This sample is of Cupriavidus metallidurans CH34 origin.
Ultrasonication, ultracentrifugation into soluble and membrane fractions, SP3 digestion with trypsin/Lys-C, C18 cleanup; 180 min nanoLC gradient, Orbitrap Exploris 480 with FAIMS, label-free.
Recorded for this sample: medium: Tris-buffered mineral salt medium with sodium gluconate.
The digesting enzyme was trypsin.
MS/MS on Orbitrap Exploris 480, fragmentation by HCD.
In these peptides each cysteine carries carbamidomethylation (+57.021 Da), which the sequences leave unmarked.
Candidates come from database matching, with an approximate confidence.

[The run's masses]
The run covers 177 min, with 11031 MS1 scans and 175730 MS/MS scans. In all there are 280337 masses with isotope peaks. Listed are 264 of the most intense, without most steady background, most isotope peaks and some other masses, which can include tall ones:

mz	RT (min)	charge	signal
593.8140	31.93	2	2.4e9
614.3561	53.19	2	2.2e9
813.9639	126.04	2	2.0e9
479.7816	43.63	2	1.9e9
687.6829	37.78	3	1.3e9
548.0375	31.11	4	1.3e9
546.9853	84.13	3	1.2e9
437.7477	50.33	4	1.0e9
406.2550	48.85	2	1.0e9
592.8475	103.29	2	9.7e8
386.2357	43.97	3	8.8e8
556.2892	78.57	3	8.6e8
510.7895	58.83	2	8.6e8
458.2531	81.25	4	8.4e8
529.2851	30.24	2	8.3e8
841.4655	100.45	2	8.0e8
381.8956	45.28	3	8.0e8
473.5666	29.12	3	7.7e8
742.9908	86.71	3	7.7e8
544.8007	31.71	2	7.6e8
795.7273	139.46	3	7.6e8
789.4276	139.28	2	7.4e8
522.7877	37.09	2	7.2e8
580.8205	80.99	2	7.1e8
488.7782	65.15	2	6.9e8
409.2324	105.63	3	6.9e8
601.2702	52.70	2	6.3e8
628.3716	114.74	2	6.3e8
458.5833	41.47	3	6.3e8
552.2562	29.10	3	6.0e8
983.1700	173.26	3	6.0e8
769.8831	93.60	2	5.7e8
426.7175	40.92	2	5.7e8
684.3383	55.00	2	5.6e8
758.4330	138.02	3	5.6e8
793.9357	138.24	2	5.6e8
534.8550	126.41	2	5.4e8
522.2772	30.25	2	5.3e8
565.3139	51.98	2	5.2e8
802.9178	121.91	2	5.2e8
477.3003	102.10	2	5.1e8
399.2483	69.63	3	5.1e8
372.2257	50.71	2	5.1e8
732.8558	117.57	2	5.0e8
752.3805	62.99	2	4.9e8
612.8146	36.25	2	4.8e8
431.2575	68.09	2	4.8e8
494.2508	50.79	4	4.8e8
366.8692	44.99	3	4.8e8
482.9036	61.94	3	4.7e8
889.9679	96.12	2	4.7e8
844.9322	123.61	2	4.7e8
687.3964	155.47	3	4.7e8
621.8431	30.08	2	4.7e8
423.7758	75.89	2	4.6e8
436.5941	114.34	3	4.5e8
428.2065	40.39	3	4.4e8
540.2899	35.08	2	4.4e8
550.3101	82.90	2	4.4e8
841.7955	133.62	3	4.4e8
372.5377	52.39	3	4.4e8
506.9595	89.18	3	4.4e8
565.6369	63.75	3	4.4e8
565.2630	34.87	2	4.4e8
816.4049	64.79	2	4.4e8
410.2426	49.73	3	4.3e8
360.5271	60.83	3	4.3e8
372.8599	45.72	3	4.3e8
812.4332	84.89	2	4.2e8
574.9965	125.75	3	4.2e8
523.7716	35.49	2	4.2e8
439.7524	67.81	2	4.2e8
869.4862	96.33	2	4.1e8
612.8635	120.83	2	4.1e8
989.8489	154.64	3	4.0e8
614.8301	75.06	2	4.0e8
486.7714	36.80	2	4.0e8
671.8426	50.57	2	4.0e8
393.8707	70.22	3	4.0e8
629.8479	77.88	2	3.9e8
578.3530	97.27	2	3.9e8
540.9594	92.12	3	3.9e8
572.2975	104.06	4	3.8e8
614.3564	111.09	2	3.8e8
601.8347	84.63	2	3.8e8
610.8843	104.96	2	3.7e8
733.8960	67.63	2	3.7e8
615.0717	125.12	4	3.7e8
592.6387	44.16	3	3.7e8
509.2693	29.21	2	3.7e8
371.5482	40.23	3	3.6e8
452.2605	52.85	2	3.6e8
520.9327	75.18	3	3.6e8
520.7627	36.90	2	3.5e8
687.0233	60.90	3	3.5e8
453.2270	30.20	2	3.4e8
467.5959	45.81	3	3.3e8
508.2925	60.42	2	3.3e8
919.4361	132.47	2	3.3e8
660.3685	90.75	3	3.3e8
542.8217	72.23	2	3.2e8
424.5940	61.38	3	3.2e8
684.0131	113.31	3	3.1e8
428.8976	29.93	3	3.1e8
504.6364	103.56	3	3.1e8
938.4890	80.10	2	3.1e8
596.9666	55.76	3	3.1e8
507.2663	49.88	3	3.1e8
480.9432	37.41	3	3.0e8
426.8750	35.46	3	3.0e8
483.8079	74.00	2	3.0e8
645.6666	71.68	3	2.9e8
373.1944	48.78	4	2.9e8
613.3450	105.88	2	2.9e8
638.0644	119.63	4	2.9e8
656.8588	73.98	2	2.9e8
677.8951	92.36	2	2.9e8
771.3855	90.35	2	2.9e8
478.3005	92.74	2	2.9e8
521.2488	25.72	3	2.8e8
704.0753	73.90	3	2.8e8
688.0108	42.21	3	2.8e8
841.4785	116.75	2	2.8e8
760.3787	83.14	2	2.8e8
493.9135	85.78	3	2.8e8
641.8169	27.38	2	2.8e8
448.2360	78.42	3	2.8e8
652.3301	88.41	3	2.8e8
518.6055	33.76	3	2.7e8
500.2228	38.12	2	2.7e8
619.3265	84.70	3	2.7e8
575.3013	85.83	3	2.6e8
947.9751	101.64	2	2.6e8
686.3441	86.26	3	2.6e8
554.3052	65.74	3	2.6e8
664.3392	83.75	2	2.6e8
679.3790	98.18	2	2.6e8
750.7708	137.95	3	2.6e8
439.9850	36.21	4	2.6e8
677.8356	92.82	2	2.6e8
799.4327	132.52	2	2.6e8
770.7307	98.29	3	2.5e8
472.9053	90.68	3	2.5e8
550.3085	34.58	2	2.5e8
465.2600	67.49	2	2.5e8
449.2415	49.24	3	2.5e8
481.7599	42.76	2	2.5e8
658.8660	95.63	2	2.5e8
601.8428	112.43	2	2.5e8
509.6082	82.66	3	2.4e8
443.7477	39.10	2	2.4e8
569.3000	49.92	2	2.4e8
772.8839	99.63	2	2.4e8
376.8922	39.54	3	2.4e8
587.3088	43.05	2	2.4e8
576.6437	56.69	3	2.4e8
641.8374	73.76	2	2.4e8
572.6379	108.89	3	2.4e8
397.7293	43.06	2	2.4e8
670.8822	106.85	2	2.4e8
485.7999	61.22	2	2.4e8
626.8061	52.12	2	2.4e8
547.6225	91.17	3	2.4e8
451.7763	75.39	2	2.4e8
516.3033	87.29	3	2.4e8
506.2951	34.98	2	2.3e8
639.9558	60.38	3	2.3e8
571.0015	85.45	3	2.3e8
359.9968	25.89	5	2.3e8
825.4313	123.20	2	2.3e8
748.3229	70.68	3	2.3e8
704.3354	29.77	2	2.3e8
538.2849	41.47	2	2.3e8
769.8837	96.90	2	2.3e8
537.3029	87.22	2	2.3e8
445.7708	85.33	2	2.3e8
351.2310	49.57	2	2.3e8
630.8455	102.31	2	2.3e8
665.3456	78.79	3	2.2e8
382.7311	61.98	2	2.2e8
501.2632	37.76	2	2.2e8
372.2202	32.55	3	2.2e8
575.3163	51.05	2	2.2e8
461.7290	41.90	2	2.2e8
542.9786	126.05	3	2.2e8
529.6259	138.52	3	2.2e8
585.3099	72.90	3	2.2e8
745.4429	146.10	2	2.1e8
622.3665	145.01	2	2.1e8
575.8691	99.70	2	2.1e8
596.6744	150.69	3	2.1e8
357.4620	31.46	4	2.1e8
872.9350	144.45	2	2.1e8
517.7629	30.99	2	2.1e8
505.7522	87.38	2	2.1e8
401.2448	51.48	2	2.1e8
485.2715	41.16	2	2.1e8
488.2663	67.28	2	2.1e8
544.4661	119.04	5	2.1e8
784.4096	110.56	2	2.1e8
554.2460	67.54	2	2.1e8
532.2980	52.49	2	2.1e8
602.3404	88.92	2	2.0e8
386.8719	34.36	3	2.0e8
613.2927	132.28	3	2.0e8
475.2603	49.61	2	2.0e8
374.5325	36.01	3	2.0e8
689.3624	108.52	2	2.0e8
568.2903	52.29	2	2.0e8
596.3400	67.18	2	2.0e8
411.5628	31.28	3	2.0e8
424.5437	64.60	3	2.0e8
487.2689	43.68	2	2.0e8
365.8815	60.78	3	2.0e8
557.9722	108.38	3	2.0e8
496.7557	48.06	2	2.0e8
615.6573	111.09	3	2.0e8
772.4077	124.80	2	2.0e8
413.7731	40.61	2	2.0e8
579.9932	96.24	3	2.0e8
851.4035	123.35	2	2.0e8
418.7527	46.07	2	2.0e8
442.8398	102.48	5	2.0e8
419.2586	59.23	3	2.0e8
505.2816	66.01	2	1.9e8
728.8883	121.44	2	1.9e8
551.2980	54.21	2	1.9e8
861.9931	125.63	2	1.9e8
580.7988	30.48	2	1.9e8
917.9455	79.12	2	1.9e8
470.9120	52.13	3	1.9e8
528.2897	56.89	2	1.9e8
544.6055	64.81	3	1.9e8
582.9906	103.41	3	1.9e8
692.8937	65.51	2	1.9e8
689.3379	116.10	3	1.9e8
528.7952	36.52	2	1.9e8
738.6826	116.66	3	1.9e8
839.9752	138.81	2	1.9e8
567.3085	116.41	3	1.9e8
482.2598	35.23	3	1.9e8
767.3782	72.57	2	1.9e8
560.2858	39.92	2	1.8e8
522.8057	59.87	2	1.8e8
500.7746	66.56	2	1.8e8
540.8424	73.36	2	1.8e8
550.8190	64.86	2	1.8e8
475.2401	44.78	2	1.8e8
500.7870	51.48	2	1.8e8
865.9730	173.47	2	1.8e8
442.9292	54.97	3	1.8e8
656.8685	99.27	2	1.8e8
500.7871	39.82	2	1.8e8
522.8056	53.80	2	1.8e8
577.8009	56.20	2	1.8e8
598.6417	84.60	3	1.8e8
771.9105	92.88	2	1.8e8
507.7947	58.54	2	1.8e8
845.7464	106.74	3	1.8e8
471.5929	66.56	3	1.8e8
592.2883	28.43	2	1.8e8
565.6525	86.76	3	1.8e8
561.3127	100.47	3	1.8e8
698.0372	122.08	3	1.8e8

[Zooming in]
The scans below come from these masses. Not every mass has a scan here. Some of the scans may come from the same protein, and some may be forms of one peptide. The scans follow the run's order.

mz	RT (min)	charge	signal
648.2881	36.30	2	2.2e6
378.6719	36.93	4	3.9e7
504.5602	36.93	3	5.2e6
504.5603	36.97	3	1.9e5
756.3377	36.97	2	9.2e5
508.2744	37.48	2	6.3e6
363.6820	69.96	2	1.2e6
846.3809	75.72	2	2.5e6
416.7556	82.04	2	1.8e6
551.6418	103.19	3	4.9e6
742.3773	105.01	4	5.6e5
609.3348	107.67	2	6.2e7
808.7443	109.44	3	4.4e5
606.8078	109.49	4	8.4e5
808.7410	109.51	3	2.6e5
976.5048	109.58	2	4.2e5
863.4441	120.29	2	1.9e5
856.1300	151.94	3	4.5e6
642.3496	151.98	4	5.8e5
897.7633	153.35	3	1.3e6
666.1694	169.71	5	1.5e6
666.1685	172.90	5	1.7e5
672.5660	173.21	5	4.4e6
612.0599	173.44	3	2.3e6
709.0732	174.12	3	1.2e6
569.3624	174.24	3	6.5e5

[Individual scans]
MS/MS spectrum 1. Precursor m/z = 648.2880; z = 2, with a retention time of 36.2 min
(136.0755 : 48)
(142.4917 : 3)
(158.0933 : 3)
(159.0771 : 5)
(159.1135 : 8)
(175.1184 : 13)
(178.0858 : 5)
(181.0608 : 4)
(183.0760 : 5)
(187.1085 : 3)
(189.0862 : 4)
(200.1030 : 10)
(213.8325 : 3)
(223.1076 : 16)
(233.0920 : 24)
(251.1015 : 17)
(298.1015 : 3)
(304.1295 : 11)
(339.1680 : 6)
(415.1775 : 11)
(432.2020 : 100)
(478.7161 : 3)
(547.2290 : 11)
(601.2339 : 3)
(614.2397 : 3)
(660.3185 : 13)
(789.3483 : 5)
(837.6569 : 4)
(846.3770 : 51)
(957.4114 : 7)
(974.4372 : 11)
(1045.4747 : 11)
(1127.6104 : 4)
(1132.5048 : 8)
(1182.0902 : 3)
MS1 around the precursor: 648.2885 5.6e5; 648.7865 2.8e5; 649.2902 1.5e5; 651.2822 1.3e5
Fragment annotation:
m/z 175.1184: y1 +R
m/z 432.2020: y3 +PC
m/z 547.2290: y4 +D
m/z 660.3185: y5 +L
m/z 789.3483: y6 +E
m/z 846.3770: y7 +G
m/z 974.4372: y8 +Q
m/z 1045.4747: y9 +A
m/z 1132.5048: y10 +S
m/z 251.1015: b2 +YS
m/z 158.0933: y1-NH3
m/z 415.1775: y3-NH3
m/z 957.4114: y8-NH3
m/z 478.7161: y8-H2O^2
m/z 233.0920: b2-H2O
m/z 304.1295: b3-H2O
m/z 223.1076: a2
m/z 159.0771: internal-SA
m/z 200.1030: internal-AQ
m/z 136.0755: imm(Y)
Top candidate: YSAQGELDPCR
Chance of being right: 0.99

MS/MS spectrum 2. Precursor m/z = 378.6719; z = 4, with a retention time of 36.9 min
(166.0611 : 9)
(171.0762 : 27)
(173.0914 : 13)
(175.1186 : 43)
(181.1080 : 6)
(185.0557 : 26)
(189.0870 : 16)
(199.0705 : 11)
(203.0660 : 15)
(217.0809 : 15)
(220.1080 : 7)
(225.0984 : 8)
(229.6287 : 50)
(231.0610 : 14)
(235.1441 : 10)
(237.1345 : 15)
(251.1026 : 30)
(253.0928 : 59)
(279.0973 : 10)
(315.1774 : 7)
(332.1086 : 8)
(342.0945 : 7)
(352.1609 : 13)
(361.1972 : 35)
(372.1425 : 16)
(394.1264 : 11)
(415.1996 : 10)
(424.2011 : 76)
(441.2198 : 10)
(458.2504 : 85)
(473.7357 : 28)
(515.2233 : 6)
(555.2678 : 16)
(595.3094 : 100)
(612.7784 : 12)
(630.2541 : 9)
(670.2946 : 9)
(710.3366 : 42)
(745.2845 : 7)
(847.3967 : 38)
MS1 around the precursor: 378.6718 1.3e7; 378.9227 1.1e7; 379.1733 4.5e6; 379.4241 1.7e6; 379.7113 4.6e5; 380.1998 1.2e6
Fragment annotation:
m/z 175.1186: y1 +R
m/z 361.1972: y2 +W
m/z 458.2504: y3 +P
m/z 229.6287: y3^2
m/z 595.3094: y4 +H
m/z 710.3366: y5 +D
m/z 847.3967: y6 +H
m/z 424.2011: y6^2
m/z 473.7357: y7^2 +V
m/z 555.2678: y8^2 +Y
m/z 612.7784: y9^2 +D
m/z 670.2946: y10^2 +D
m/z 173.0914: b2 +AT
m/z 441.2198: y3-NH3
m/z 415.1996: y6-H2O^2
m/z 189.0870: internal-TD-CO
m/z 199.0705: internal-TD-H2O
m/z 203.0660: internal-DD-CO
m/z 217.0809: internal-TD
m/z 225.0984: internal-HD-CO
m/z 231.0610: internal-DD
m/z 237.1345: internal-VH
m/z 251.1026: internal-DY-CO
m/z 253.0928: internal-HD
m/z 279.0973: internal-DY
m/z 332.1086: internal-TDD
m/z 352.1609: internal-VHD
m/z 394.1264: internal-DDY
m/z 515.2233: internal-DYVH
Top candidate: ATDDYVHDHPWR
Chance of being right: 0.99

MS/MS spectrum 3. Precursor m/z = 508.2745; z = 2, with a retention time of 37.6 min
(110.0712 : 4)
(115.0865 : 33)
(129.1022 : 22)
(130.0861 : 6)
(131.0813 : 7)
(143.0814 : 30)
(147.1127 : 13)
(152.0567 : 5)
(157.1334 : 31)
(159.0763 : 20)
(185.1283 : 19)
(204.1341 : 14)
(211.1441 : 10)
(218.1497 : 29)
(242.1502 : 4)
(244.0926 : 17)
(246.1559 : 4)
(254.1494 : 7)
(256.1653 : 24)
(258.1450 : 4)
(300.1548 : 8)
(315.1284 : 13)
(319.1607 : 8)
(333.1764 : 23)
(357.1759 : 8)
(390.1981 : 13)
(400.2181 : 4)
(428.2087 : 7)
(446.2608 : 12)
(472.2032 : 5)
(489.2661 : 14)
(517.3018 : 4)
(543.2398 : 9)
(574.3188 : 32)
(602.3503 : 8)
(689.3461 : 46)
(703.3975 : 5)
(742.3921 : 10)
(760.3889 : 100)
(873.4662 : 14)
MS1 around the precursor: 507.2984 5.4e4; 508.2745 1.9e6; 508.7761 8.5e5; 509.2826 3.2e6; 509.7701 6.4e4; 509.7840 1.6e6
Fragment annotation:
m/z 147.1127: y1 +K
m/z 218.1497: y2 +A
m/z 333.1764: y3 +D
m/z 446.2608: y4 +L
m/z 517.3018: y5 +A
m/z 574.3188: y6 +G
m/z 689.3461: y7 +D
m/z 760.3889: y8 +A
m/z 873.4662: y9 +I
m/z 143.0814: b2 +AA
m/z 256.1653: b3 +I
m/z 129.1022: y1-H2O
m/z 130.0861: y1-NH3
m/z 115.0865: a2
m/z 157.1334: internal-AI-CO
m/z 185.1283: internal-AI
m/z 242.1502: internal-GAL
m/z 244.0926: internal-ADG
m/z 300.1548: internal-IAD
m/z 315.1284: internal-ADGA
m/z 357.1759: internal-IADG
Top candidate: AAIADGALDAK
Chance of being right: 0.99

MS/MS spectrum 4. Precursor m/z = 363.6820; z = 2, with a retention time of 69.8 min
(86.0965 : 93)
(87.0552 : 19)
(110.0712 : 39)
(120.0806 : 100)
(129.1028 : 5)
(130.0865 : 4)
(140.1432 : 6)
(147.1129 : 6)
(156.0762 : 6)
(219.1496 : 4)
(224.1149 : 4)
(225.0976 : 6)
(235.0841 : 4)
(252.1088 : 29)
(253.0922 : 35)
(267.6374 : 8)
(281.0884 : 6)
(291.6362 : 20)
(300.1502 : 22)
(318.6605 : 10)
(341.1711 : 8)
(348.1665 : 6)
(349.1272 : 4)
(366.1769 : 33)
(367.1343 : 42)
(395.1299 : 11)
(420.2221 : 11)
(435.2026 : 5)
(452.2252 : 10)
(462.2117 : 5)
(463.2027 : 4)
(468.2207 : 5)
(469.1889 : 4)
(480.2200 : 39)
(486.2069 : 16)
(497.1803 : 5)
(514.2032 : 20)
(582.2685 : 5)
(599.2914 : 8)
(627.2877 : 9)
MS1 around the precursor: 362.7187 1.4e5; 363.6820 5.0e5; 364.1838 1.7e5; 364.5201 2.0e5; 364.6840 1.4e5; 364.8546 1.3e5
Fragment annotation: no ion series assigned
Top candidate: no confident match

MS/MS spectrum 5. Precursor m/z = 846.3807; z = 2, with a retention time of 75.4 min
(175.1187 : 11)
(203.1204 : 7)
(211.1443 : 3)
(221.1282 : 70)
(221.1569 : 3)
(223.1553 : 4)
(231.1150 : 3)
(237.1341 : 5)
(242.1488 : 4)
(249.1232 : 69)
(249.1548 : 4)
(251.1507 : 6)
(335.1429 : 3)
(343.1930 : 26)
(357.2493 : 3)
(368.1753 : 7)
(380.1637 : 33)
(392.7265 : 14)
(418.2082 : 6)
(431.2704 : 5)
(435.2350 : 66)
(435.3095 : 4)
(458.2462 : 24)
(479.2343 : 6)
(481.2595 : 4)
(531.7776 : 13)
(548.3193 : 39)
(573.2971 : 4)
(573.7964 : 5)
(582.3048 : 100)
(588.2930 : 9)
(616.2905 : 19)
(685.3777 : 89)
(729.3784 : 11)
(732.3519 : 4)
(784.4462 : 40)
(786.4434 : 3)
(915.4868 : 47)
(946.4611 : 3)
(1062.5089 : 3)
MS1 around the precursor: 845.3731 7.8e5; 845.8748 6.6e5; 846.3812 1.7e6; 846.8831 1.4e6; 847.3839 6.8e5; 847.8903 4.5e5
Fragment annotation: no ion series assigned
Top candidate: none found

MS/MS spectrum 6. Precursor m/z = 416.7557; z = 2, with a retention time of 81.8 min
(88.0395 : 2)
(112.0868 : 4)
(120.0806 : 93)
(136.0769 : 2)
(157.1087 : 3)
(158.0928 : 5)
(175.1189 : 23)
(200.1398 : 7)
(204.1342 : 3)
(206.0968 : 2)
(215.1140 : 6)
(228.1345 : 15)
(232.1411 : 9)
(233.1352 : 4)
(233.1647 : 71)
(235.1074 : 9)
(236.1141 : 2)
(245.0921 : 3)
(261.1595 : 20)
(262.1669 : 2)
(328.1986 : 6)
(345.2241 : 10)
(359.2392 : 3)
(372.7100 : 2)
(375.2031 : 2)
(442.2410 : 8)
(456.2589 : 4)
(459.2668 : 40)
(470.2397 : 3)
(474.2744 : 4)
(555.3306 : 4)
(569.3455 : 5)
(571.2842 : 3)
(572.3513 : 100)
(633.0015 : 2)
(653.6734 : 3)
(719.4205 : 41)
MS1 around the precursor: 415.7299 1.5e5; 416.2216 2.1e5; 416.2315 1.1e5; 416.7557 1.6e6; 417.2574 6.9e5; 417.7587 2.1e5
Fragment annotation:
m/z 175.1189: y1 +R
m/z 232.1411: y2 +G
m/z 345.2241: y3 +I
m/z 459.2668: y4 +N
m/z 572.3513: y5 +L
m/z 719.4205: y6 +F
m/z 261.1595: b2 +LF
m/z 157.1087: y1-H2O
m/z 158.0928: y1-NH3
m/z 215.1140: y2-NH3
m/z 328.1986: y3-NH3
m/z 442.2410: y4-NH3
m/z 555.3306: y5-NH3
m/z 233.1647: a2
m/z 200.1398: internal-LN-CO
m/z 228.1345: internal-LN
m/z 375.2031: internal-FLN
m/z 112.0868: imm(R-NH3)
m/z 120.0806: imm(F)
Top candidate: LFLNIGR
Chance of being right: 0.99

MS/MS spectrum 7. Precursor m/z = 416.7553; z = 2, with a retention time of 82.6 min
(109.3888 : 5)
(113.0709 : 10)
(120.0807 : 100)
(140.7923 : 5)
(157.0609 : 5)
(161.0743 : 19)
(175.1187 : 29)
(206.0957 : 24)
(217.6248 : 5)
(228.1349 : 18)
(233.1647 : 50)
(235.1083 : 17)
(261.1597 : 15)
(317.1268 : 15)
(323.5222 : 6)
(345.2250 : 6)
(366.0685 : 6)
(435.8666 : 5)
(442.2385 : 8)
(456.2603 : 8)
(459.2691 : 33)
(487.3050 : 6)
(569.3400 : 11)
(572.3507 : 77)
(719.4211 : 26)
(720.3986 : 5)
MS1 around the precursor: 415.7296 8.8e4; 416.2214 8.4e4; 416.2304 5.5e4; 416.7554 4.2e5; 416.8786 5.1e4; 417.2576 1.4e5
The same precursor as scan 6. Shared peaks include scan 6's b2, y1, y3, y4, y5 and y6.
Fragment annotation:
m/z 175.1187: y1 +R
m/z 345.2250: y3 +IG
m/z 459.2691: y4 +N
m/z 572.3507: y5 +L
m/z 719.4211: y6 +F
m/z 261.1597: b2 +LF
m/z 442.2385: y4-NH3
m/z 233.1647: a2
m/z 228.1349: internal-LN
m/z 120.0807: imm(F)
Top candidate: LFLNIGR
Chance of being right: 0.99

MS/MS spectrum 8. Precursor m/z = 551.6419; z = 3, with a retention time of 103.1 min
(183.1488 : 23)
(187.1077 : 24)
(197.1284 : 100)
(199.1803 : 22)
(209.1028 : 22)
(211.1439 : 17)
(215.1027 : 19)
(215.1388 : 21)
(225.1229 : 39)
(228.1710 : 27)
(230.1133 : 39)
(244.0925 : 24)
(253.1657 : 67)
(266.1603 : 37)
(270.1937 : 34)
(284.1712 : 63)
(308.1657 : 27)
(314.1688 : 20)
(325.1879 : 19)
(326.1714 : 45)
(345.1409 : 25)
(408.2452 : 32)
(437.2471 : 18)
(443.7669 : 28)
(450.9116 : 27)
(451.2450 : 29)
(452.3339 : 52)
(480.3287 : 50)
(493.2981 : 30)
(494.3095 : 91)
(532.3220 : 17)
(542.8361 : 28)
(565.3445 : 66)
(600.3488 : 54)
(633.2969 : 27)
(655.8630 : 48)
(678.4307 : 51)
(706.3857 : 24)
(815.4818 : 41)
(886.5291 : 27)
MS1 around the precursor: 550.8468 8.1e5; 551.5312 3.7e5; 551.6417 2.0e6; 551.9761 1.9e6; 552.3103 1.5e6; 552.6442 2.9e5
Fragment annotation:
m/z 284.1712: y2 +HK
m/z 494.3095: y4 +PL
m/z 565.3445: y5 +A
m/z 678.4307: y6 +L
m/z 815.4818: y7 +H
m/z 408.2452: y7^2
m/z 886.5291: y8 +A
m/z 443.7669: y8^2
m/z 493.2981: y9^2 +V
m/z 542.8361: y10^2 +V
m/z 600.3488: y11^2 +D
m/z 225.1229: b2 +[Gln->pyro-Glu]-QL
m/z 326.1714: b3 +T
m/z 266.1603: y2-H2O
m/z 655.8630: y12-NH3^2
m/z 706.3857: y13-NH3^2
m/z 308.1657: b3-H2O
m/z 197.1284: a2
m/z 183.1488: internal-PL-CO
m/z 187.1077: internal-DV-CO
m/z 209.1028: internal-AH
m/z 211.1439: internal-PL
m/z 215.1027: internal-DV
m/z 215.1388: internal-LT
m/z 230.1133: internal-TQ
m/z 244.0925: internal-QD
m/z 314.1688: internal-DVV
m/z 345.1409: internal-TQD
Top candidate: [Gln->pyro-Glu]-QLTQDVVAHLAPLHK
Chance of being right: 0.99

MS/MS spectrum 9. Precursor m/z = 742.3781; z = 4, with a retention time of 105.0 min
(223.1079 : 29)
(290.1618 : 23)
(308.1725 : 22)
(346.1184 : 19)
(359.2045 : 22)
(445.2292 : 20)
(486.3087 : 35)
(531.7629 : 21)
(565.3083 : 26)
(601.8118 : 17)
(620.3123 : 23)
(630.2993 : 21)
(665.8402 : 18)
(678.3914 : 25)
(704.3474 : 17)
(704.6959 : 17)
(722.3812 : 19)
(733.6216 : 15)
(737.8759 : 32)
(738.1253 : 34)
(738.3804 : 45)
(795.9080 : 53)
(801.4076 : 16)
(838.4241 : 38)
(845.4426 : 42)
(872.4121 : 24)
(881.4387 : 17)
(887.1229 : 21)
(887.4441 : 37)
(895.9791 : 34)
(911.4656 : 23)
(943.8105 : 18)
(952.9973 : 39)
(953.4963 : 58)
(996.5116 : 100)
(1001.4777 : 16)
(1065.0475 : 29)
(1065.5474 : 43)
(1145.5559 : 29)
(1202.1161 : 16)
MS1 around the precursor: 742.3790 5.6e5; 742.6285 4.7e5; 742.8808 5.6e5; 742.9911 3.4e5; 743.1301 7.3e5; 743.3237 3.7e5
Fragment annotation:
m/z 359.2045: y6^2
m/z 445.2292: y8^2 +GD
m/z 601.8118: y11^2 +ALE
m/z 665.8402: y12^2 +Q
m/z 722.3812: y13^2 +L
m/z 795.9080: y14^2 +F
m/z 845.4426: y15^2 +V
m/z 895.9791: y16^2 +T
m/z 952.9973: y17^2 +N
m/z 996.5116: y18^2 +S
m/z 1065.0475: y19^2 +H
m/z 801.4076: y21^3 +LC
m/z 887.1229: y24^3 +TGV
m/z 943.8105: y26^3 +GI
m/z 308.1725: b3 +HGI
m/z 565.3083: b6 +TGV
m/z 678.3914: b7 +L
m/z 838.4241: b8 +C
m/z 531.7629: b10^2 +HS
m/z 1001.4777: y9-NH3
m/z 290.1618: b3-H2O
m/z 630.2993: b12-H2O^2
m/z 737.8759: precursor-H2O^4
m/z 738.1253: precursor-NH3^4
m/z 738.3804: precursor-NH3^4 13C
m/z 953.4963: y17^2 13C
m/z 1065.5474: y19^2 13C
Top candidate: HGITGVLCHSNTVFLQALEGDREAVSR
Chance of being right: 0.99

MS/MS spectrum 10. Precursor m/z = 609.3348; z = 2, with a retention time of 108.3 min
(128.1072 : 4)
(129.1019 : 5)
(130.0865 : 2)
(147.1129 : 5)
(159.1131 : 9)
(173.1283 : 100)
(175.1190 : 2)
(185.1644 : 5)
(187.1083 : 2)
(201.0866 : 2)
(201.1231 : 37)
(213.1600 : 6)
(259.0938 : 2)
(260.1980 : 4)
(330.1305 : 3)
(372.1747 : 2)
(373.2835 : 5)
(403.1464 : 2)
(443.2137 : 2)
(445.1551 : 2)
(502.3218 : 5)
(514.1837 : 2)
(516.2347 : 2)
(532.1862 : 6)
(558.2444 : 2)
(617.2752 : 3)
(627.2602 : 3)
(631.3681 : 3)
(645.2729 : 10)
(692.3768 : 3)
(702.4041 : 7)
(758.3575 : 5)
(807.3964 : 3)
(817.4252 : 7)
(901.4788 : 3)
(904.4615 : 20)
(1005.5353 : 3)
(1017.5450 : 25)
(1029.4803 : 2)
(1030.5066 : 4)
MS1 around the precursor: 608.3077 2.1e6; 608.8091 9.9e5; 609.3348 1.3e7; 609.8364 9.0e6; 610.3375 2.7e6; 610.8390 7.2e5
Fragment annotation:
m/z 147.1129: y1 +K
m/z 260.1980: y2 +L
m/z 373.2835: y3 +L
m/z 502.3218: y4 +E
m/z 631.3681: y5 +E
m/z 702.4041: y6 +A
m/z 817.4252: y7 +D
m/z 904.4615: y8 +S
m/z 1017.5450: y9 +L
m/z 201.1231: b2 +TV
m/z 129.1019: y1-H2O
m/z 130.0865: y1-NH3
m/z 173.1283: a2
m/z 185.1644: internal-VL-CO
m/z 201.0866: internal-AE
m/z 213.1600: internal-VL
m/z 259.0938: internal-EE
m/z 330.1305: internal-AEE
m/z 372.1747: internal-EEL
m/z 403.1464: internal-SDAE
m/z 443.2137: internal-AEEL
m/z 445.1551: internal-DAEE
Top candidate: TVLSDAEELLK
Chance of being right: 0.99

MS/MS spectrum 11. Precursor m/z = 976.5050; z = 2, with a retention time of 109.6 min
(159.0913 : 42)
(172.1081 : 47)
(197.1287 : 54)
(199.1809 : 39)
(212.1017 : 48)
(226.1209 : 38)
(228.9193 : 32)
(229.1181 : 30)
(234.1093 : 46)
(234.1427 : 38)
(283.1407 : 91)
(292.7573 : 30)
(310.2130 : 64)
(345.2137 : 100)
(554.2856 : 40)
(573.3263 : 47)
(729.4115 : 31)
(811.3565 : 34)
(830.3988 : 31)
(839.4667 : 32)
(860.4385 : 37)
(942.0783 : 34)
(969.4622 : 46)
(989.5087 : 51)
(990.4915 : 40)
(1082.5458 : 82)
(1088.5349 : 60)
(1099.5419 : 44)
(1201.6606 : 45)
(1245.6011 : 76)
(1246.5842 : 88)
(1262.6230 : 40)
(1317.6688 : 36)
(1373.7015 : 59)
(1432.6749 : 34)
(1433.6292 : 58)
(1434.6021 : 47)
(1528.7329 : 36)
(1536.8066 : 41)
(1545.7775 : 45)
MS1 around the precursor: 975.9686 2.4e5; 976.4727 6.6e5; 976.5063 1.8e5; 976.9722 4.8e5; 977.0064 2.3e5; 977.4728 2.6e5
Fragment annotation: no ion series assigned
Top candidate: no confident match

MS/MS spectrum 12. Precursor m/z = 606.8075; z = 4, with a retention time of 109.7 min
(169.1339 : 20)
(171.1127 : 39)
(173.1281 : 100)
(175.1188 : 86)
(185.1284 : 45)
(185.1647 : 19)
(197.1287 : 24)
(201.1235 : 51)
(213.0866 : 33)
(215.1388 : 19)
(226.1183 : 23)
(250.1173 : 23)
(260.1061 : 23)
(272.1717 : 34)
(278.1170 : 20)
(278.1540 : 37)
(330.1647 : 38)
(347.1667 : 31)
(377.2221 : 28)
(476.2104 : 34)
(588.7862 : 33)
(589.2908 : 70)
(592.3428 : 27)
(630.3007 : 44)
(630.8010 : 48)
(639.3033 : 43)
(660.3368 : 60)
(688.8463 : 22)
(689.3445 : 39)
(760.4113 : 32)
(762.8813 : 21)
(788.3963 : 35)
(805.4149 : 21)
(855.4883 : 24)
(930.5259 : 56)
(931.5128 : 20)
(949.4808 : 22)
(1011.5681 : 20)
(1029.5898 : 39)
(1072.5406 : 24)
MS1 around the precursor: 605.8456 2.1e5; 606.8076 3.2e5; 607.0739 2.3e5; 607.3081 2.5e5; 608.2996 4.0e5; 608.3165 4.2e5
Fragment annotation:
m/z 175.1188: y1 +R
m/z 347.1667: y3 +GD
m/z 476.2104: y4 +E
m/z 589.2908: y5 +L
m/z 660.3368: y6 +A
m/z 788.3963: y7 +Q
m/z 588.7862: b11^2
m/z 639.3033: b12^2 +T
m/z 688.8463: b13^2 +V
m/z 630.3007: b12-H2O^2
m/z 630.8010: b12-NH3^2
Top candidate: HGITGVLCHSNTVFLQALEGDR
Chance of being right: 0.90

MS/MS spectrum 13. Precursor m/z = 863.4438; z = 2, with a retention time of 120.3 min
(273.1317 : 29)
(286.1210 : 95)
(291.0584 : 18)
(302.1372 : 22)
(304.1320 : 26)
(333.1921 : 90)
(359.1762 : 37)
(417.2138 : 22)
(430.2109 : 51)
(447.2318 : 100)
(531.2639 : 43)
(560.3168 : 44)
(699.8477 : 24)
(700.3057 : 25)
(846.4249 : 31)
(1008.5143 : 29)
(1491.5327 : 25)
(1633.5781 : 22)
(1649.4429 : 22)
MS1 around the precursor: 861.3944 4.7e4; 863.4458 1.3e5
Fragment annotation: no ion series assigned
Top candidate: no peptide assigned

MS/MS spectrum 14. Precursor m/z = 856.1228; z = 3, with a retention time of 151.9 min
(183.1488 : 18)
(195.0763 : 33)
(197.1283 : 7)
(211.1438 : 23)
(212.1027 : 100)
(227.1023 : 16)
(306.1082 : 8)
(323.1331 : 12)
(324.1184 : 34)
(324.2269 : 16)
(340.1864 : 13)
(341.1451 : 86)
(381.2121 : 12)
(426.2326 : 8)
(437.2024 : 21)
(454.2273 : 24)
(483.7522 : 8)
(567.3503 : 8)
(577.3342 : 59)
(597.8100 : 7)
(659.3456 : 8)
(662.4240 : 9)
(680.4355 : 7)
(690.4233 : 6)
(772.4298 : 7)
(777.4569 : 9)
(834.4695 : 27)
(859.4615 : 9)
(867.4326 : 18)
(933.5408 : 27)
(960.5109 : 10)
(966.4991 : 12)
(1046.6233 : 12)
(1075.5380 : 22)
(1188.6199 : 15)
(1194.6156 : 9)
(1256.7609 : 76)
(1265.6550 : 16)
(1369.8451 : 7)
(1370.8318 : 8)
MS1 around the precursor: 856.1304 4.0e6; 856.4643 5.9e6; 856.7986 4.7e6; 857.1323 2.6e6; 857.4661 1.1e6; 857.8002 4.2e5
Fragment annotation:
m/z 659.3456: y5
m/z 772.4298: y6 +L
m/z 859.4615: y7 +S
m/z 960.5109: y8 +T
m/z 1075.5380: y9 +D
m/z 1188.6199: y10 +L
m/z 867.4326: b8
m/z 966.4991: b9 +V
m/z 483.7522: b9^2
m/z 1194.6156: b11 +LD
m/z 597.8100: b11^2
m/z 1265.6550: b12 +A
Top candidate: ARQPLDADVLDAILDTSLEQNLR
Chance of being right: 0.90

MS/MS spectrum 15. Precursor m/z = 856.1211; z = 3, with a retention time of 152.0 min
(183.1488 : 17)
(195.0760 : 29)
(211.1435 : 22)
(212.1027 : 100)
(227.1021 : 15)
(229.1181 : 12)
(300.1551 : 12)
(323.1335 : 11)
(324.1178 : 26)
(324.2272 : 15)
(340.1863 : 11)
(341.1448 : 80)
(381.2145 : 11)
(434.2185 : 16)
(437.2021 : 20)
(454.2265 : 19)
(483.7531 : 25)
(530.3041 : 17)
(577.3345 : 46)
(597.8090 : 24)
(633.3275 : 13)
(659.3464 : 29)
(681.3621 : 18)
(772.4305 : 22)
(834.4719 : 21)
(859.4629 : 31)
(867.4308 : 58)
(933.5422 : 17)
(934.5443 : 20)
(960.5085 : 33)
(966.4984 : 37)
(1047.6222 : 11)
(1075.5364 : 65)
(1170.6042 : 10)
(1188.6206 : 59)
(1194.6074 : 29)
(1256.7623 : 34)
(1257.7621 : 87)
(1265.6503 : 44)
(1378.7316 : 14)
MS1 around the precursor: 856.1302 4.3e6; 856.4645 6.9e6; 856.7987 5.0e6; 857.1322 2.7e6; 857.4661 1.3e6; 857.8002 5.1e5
The same precursor as scan 14 and at about the same time. Shared peaks include scan 14's b11^2, b12, y5, y6, y7, y8, y9 and y10.
Fragment annotation:
m/z 530.3041: y4
m/z 659.3464: y5 +E
m/z 772.4305: y6 +L
m/z 859.4629: y7 +S
m/z 960.5085: y8 +T
m/z 1075.5364: y9 +D
m/z 1188.6206: y10 +L
m/z 681.3621: b6
m/z 867.4308: b8 +AD
m/z 434.2185: b8^2
m/z 966.4984: b9 +V
m/z 483.7531: b9^2
m/z 1194.6074: b11 +LD
m/z 597.8090: b11^2
m/z 1265.6503: b12 +A
m/z 633.3275: b12^2
m/z 1378.7316: b13 +I
m/z 1170.6042: y10-H2O
m/z 183.1488: internal-PL-CO
m/z 211.1435: internal-PL
m/z 229.1181: internal-LD
m/z 300.1551: internal-LDA
m/z 454.2265: internal-QPLD
Top candidate: ARQPLDADVLDAILDTSLEQNLR
Chance of being right: 0.99

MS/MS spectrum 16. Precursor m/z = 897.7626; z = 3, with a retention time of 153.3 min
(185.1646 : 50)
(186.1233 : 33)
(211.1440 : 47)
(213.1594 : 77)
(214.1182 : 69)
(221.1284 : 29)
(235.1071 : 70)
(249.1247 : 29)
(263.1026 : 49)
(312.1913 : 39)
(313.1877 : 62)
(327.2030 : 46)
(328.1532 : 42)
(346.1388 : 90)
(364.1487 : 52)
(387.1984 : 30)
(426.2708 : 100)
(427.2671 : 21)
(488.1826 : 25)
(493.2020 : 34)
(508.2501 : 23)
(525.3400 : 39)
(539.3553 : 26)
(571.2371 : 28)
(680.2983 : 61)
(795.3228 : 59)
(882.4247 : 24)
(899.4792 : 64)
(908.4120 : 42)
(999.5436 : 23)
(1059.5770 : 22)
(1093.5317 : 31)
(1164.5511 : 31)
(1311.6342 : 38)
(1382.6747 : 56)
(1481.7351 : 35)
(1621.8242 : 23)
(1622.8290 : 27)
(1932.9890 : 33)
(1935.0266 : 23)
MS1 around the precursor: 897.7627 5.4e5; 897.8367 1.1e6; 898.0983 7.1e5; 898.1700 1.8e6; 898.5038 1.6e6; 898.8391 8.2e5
Fragment annotation: no ion series assigned
Top candidate: no peptide assigned

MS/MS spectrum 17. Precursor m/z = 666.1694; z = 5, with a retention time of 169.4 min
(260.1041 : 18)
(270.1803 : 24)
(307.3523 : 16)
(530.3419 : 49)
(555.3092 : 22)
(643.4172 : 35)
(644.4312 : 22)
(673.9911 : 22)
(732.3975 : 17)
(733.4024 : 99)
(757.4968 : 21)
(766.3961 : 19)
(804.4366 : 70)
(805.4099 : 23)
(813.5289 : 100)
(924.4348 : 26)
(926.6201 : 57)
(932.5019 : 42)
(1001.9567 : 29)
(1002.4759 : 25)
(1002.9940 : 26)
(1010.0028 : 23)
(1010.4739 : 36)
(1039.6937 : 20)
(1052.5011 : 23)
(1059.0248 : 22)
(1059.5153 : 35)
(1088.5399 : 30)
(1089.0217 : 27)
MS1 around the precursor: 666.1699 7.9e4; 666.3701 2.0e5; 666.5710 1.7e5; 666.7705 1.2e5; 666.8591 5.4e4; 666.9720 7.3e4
Fragment annotation:
m/z 530.3419: y4
m/z 643.4172: y5 +L
m/z 813.5289: y7 +GL
m/z 926.6201: y8 +I
m/z 1039.6937: y9 +L
m/z 1059.5153: b20^2
m/z 270.1803: internal-VGL
Top candidate: ATDDYVHDHPWRAVGVAAGVGLLIGLLLNRK
Chance of being right: 0.60

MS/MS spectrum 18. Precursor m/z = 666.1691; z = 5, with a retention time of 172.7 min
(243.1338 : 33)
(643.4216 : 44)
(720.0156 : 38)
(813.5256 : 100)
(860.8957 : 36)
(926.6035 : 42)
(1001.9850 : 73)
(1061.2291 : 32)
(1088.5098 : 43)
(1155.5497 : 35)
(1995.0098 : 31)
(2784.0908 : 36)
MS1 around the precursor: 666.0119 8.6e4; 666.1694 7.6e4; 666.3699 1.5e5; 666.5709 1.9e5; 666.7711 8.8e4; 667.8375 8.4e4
Fragment annotation:
m/z 643.4216: y5
m/z 813.5256: y7 +GL
m/z 926.6035: y8 +I
m/z 860.8957: b15^2
Top candidate: ATDDYVHDHPWRAVGVAAGVGLLIGLLLNRK
Chance of being right: 0.60

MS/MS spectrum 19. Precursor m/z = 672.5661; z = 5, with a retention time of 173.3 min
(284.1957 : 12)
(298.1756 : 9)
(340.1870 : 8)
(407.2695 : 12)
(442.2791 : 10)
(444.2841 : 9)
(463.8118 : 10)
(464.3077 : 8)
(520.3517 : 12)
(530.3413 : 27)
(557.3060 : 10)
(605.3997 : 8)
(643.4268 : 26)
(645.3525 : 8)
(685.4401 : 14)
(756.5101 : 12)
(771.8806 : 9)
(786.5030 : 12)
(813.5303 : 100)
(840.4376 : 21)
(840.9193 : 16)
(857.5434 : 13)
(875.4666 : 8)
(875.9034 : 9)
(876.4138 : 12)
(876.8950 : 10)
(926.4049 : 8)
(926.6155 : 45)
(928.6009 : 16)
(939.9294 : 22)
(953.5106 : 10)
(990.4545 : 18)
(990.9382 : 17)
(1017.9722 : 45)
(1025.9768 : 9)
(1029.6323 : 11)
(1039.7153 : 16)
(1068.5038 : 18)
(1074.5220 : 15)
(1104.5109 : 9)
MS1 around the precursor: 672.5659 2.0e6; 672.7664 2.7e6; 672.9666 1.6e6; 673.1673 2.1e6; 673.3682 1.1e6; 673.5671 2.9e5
Fragment annotation:
m/z 530.3413: y4
m/z 643.4268: y5 +L
m/z 756.5101: y6 +L
m/z 813.5303: y7 +G
m/z 407.2695: y7^2
m/z 926.6155: y8 +I
m/z 463.8118: y8^2
m/z 520.3517: y9^2 +L
m/z 605.3997: y11^2 +GL
m/z 876.8950: b15^2
m/z 1025.9768: b19^2
m/z 284.1957: internal-GLL
Top candidate: ATDDYVHDHPW[Dioxidation]RAVGVAAGVGLLIGLLLNRK
Chance of being right: 0.30

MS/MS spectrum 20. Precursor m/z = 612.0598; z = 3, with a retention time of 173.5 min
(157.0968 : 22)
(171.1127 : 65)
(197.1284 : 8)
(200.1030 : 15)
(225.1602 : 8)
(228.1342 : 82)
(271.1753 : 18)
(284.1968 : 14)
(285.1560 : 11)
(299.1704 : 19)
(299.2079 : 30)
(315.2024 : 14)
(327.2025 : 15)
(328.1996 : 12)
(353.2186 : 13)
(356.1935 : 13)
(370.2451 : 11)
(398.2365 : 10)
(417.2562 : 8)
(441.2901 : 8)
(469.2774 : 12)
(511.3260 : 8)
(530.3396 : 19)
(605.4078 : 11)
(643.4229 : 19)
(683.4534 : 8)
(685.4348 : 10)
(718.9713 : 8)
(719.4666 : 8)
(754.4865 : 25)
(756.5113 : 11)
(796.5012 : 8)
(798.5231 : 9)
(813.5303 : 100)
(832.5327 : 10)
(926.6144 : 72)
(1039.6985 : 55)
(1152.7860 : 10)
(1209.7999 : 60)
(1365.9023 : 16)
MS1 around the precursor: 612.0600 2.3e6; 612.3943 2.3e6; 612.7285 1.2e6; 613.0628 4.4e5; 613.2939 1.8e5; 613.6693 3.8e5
Fragment annotation:
m/z 417.2562: y3 +NRK
m/z 530.3396: y4 +L
m/z 643.4229: y5 +L
m/z 756.5113: y6 +L
m/z 813.5303: y7 +G
m/z 926.6144: y8 +I
m/z 1039.6985: y9 +L
m/z 1152.7860: y10 +L
m/z 1209.7999: y11 +G
m/z 605.4078: y11^2
m/z 1365.9023: y13 +GV
m/z 683.4534: y13^2
m/z 718.9713: y14^2 +A
m/z 754.4865: y15^2 +A
m/z 832.5327: y17^2 +GV
m/z 171.1127: b2 +AV
m/z 228.1342: b3 +G
m/z 327.2025: b4 +V
m/z 398.2365: b5 +A
m/z 469.2774: b6 +A
m/z 370.2451: y6-NH3^2
m/z 796.5012: y7-NH3
m/z 299.2079: a4
m/z 157.0968: internal-VG
m/z 200.1030: internal-AAG
m/z 284.1968: internal-GLL
m/z 285.1560: internal-AGVG
m/z 299.1704: internal-GVAA
m/z 719.4666: y14^2 13C
Top candidate: AVGVAAGVGLLIGLLLNRK
Chance of being right: 0.99

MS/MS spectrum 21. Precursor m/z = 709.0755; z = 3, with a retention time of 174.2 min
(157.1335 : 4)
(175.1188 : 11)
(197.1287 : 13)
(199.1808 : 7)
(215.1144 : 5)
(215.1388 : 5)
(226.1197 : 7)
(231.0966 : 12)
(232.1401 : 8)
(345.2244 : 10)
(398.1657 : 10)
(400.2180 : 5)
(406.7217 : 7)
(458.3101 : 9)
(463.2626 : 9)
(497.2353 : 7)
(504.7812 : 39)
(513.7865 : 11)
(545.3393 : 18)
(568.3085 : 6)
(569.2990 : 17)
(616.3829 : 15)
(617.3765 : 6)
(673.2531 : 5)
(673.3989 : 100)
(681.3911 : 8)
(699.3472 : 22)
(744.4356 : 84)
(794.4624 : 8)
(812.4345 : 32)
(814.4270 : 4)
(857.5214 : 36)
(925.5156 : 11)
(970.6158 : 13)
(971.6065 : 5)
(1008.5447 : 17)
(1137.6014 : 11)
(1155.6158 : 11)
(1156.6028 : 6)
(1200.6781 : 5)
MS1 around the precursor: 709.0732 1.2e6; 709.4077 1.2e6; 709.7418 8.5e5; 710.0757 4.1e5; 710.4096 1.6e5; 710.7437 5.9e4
Fragment annotation:
m/z 175.1188: y1 +R
m/z 232.1401: y2 +G
m/z 345.2244: y3 +I
m/z 458.3101: y4 +I
m/z 545.3393: y5 +S
m/z 616.3829: y6 +A
m/z 673.3989: y7 +G
m/z 744.4356: y8 +A
m/z 857.5214: y9 +I
m/z 699.3472: b8
m/z 812.4345: b9 +L
m/z 925.5156: b10 +L
m/z 1155.6158: b12 +TE
m/z 215.1144: y2-NH3
m/z 1008.5447: b11-H2O
m/z 1137.6014: b12-H2O
m/z 197.1287: internal-LT-H2O
m/z 215.1388: internal-LT
m/z 226.1197: internal-PGA
m/z 231.0966: internal-TE
Top candidate: MPGAASLALLTELIAGASIIGR
Chance of being right: 0.99

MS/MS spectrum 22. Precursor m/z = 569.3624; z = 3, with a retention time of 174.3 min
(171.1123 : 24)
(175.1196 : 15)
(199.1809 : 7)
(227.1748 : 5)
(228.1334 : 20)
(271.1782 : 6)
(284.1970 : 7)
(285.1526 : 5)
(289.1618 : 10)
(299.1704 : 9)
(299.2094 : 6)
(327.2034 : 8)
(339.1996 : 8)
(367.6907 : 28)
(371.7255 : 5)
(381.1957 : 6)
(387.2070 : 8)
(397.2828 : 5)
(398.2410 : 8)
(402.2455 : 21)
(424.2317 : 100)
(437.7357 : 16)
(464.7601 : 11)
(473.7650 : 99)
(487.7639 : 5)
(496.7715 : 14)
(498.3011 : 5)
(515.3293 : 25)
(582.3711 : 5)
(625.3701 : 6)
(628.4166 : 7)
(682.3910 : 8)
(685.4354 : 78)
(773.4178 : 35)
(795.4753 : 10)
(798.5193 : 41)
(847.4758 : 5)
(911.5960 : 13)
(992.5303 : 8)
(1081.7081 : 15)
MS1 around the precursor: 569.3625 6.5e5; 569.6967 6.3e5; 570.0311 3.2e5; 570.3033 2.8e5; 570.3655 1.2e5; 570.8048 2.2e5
Relative to scan 20, the neutral mass is about 128.09 Da lighter. Shared peaks include that scan's b2, b3, b4 and b5. Moved by the same mass: scan 20's y3 to 289.1618 (y2 here), y4 to 402.2455 (y3 here), y5 to 515.3293 (y4 here), y6 to 628.4166 (y5 here), y7 to 685.4354 (y6 here).
Fragment annotation:
m/z 175.1196: y1 +R
m/z 289.1618: y2 +N
m/z 402.2455: y3 +L
m/z 515.3293: y4 +L
m/z 628.4166: y5 +L
m/z 685.4354: y6 +G
m/z 798.5193: y7 +I
m/z 911.5960: y8 +L
m/z 1081.7081: y10 +GL
m/z 171.1123: b2 +AV
m/z 228.1334: b3 +G
m/z 327.2034: b4 +V
m/z 398.2410: b5 +A
m/z 625.3701: b8 +AGV
m/z 682.3910: b9 +G
m/z 795.4753: b10 +L
m/z 498.3011: y4-NH3
m/z 582.3711: y11-NH3^2
m/z 299.2094: a4
m/z 199.1809: internal-LL-CO
m/z 227.1748: internal-LL
m/z 284.1970: internal-GLL
m/z 299.1704: internal-GVAA
m/z 397.2828: internal-GLLI
Top candidate: AVGVAAGVGLLIGLLLNR
Chance of being right: 0.99

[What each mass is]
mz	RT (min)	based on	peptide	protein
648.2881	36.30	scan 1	YSAQGELDPCR	BLUF domain-containing protein (Q1LG69)
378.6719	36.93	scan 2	ATDDYVHDHPWR	elaB
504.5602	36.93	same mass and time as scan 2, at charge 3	ATDDYVHDHPWR	elaB
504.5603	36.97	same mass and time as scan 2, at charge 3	ATDDYVHDHPWR	elaB
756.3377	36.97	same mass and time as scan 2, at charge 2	ATDDYVHDHPWR	elaB
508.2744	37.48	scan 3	AAIADGALDAK	Alkylhydroperoxidase AhpD core (Q1LKT1)
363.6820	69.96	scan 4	not assigned	-
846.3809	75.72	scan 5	not assigned	-
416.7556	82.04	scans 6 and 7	LFLNIGR	BLUF domain-containing protein (Q1LG69)
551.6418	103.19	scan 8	[Gln->pyro-Glu]-QLTQDVVAHLAPLHK	Alkylhydroperoxidase AhpD core (Q1LKT1)
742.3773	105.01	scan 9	HGITGVLCHSNTVFLQALEGDREAVSR	BLUF domain-containing protein (Q1LG69)
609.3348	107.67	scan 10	TVLSDAEELLK	elaB
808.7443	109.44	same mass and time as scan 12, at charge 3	HGITGVLCHSNTVFLQALEGDR	BLUF domain-containing protein (Q1LG69)
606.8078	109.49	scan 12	HGITGVLCHSNTVFLQALEGDR	BLUF domain-containing protein (Q1LG69)
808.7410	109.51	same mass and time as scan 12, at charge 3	HGITGVLCHSNTVFLQALEGDR	BLUF domain-containing protein (Q1LG69)
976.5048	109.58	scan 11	not assigned	-
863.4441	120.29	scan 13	not assigned	-
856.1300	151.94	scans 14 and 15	ARQPLDADVLDAILDTSLEQNLR	BLUF domain-containing protein (Q1LG69)
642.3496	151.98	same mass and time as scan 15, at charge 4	ARQPLDADVLDAILDTSLEQNLR	BLUF domain-containing protein (Q1LG69)
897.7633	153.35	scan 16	not assigned	-
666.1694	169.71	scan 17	ATDDYVHDHPWRAVGVAAGVGLLIGLLLNRK (uncertain)	elaB, if the peptide is right
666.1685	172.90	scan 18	ATDDYVHDHPWRAVGVAAGVGLLIGLLLNRK (uncertain)	elaB, if the peptide is right
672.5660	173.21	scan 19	ATDDYVHDHPW[Dioxidation]RAVGVAAGVGLLIGLLLNRK (only a guess)	elaB, if the peptide is right
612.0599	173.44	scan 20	AVGVAAGVGLLIGLLLNRK	elaB
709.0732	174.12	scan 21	MPGAASLALLTELIAGASIIGR	BLUF domain-containing protein (Q1LG69)
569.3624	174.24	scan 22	AVGVAAGVGLLIGLLLNR	elaB

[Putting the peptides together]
- Scans 1, 6, 7, 9, 12, 14, 15 and 21: 6 peptides of BLUF domain-containing protein (Rmet_3989, Q1LG69). These scans cover residues 11-67 and 108-140 of its 147 residues.
- Scans 2, 10, 20 and 22: 4 peptides of DUF883 domain-containing protein (elaB, Q1LJZ6). These scans cover residues 6-16 and 61-91 of its 91 residues. Scans 17, 18 and 19 may belong here too.
- Scans 3 and 8: 2 peptides of Alkylhydroperoxidase AhpD core (Rmet_2368, Q1LKT1). These scans cover residues 7-21 and 36-46 of its 125 residues.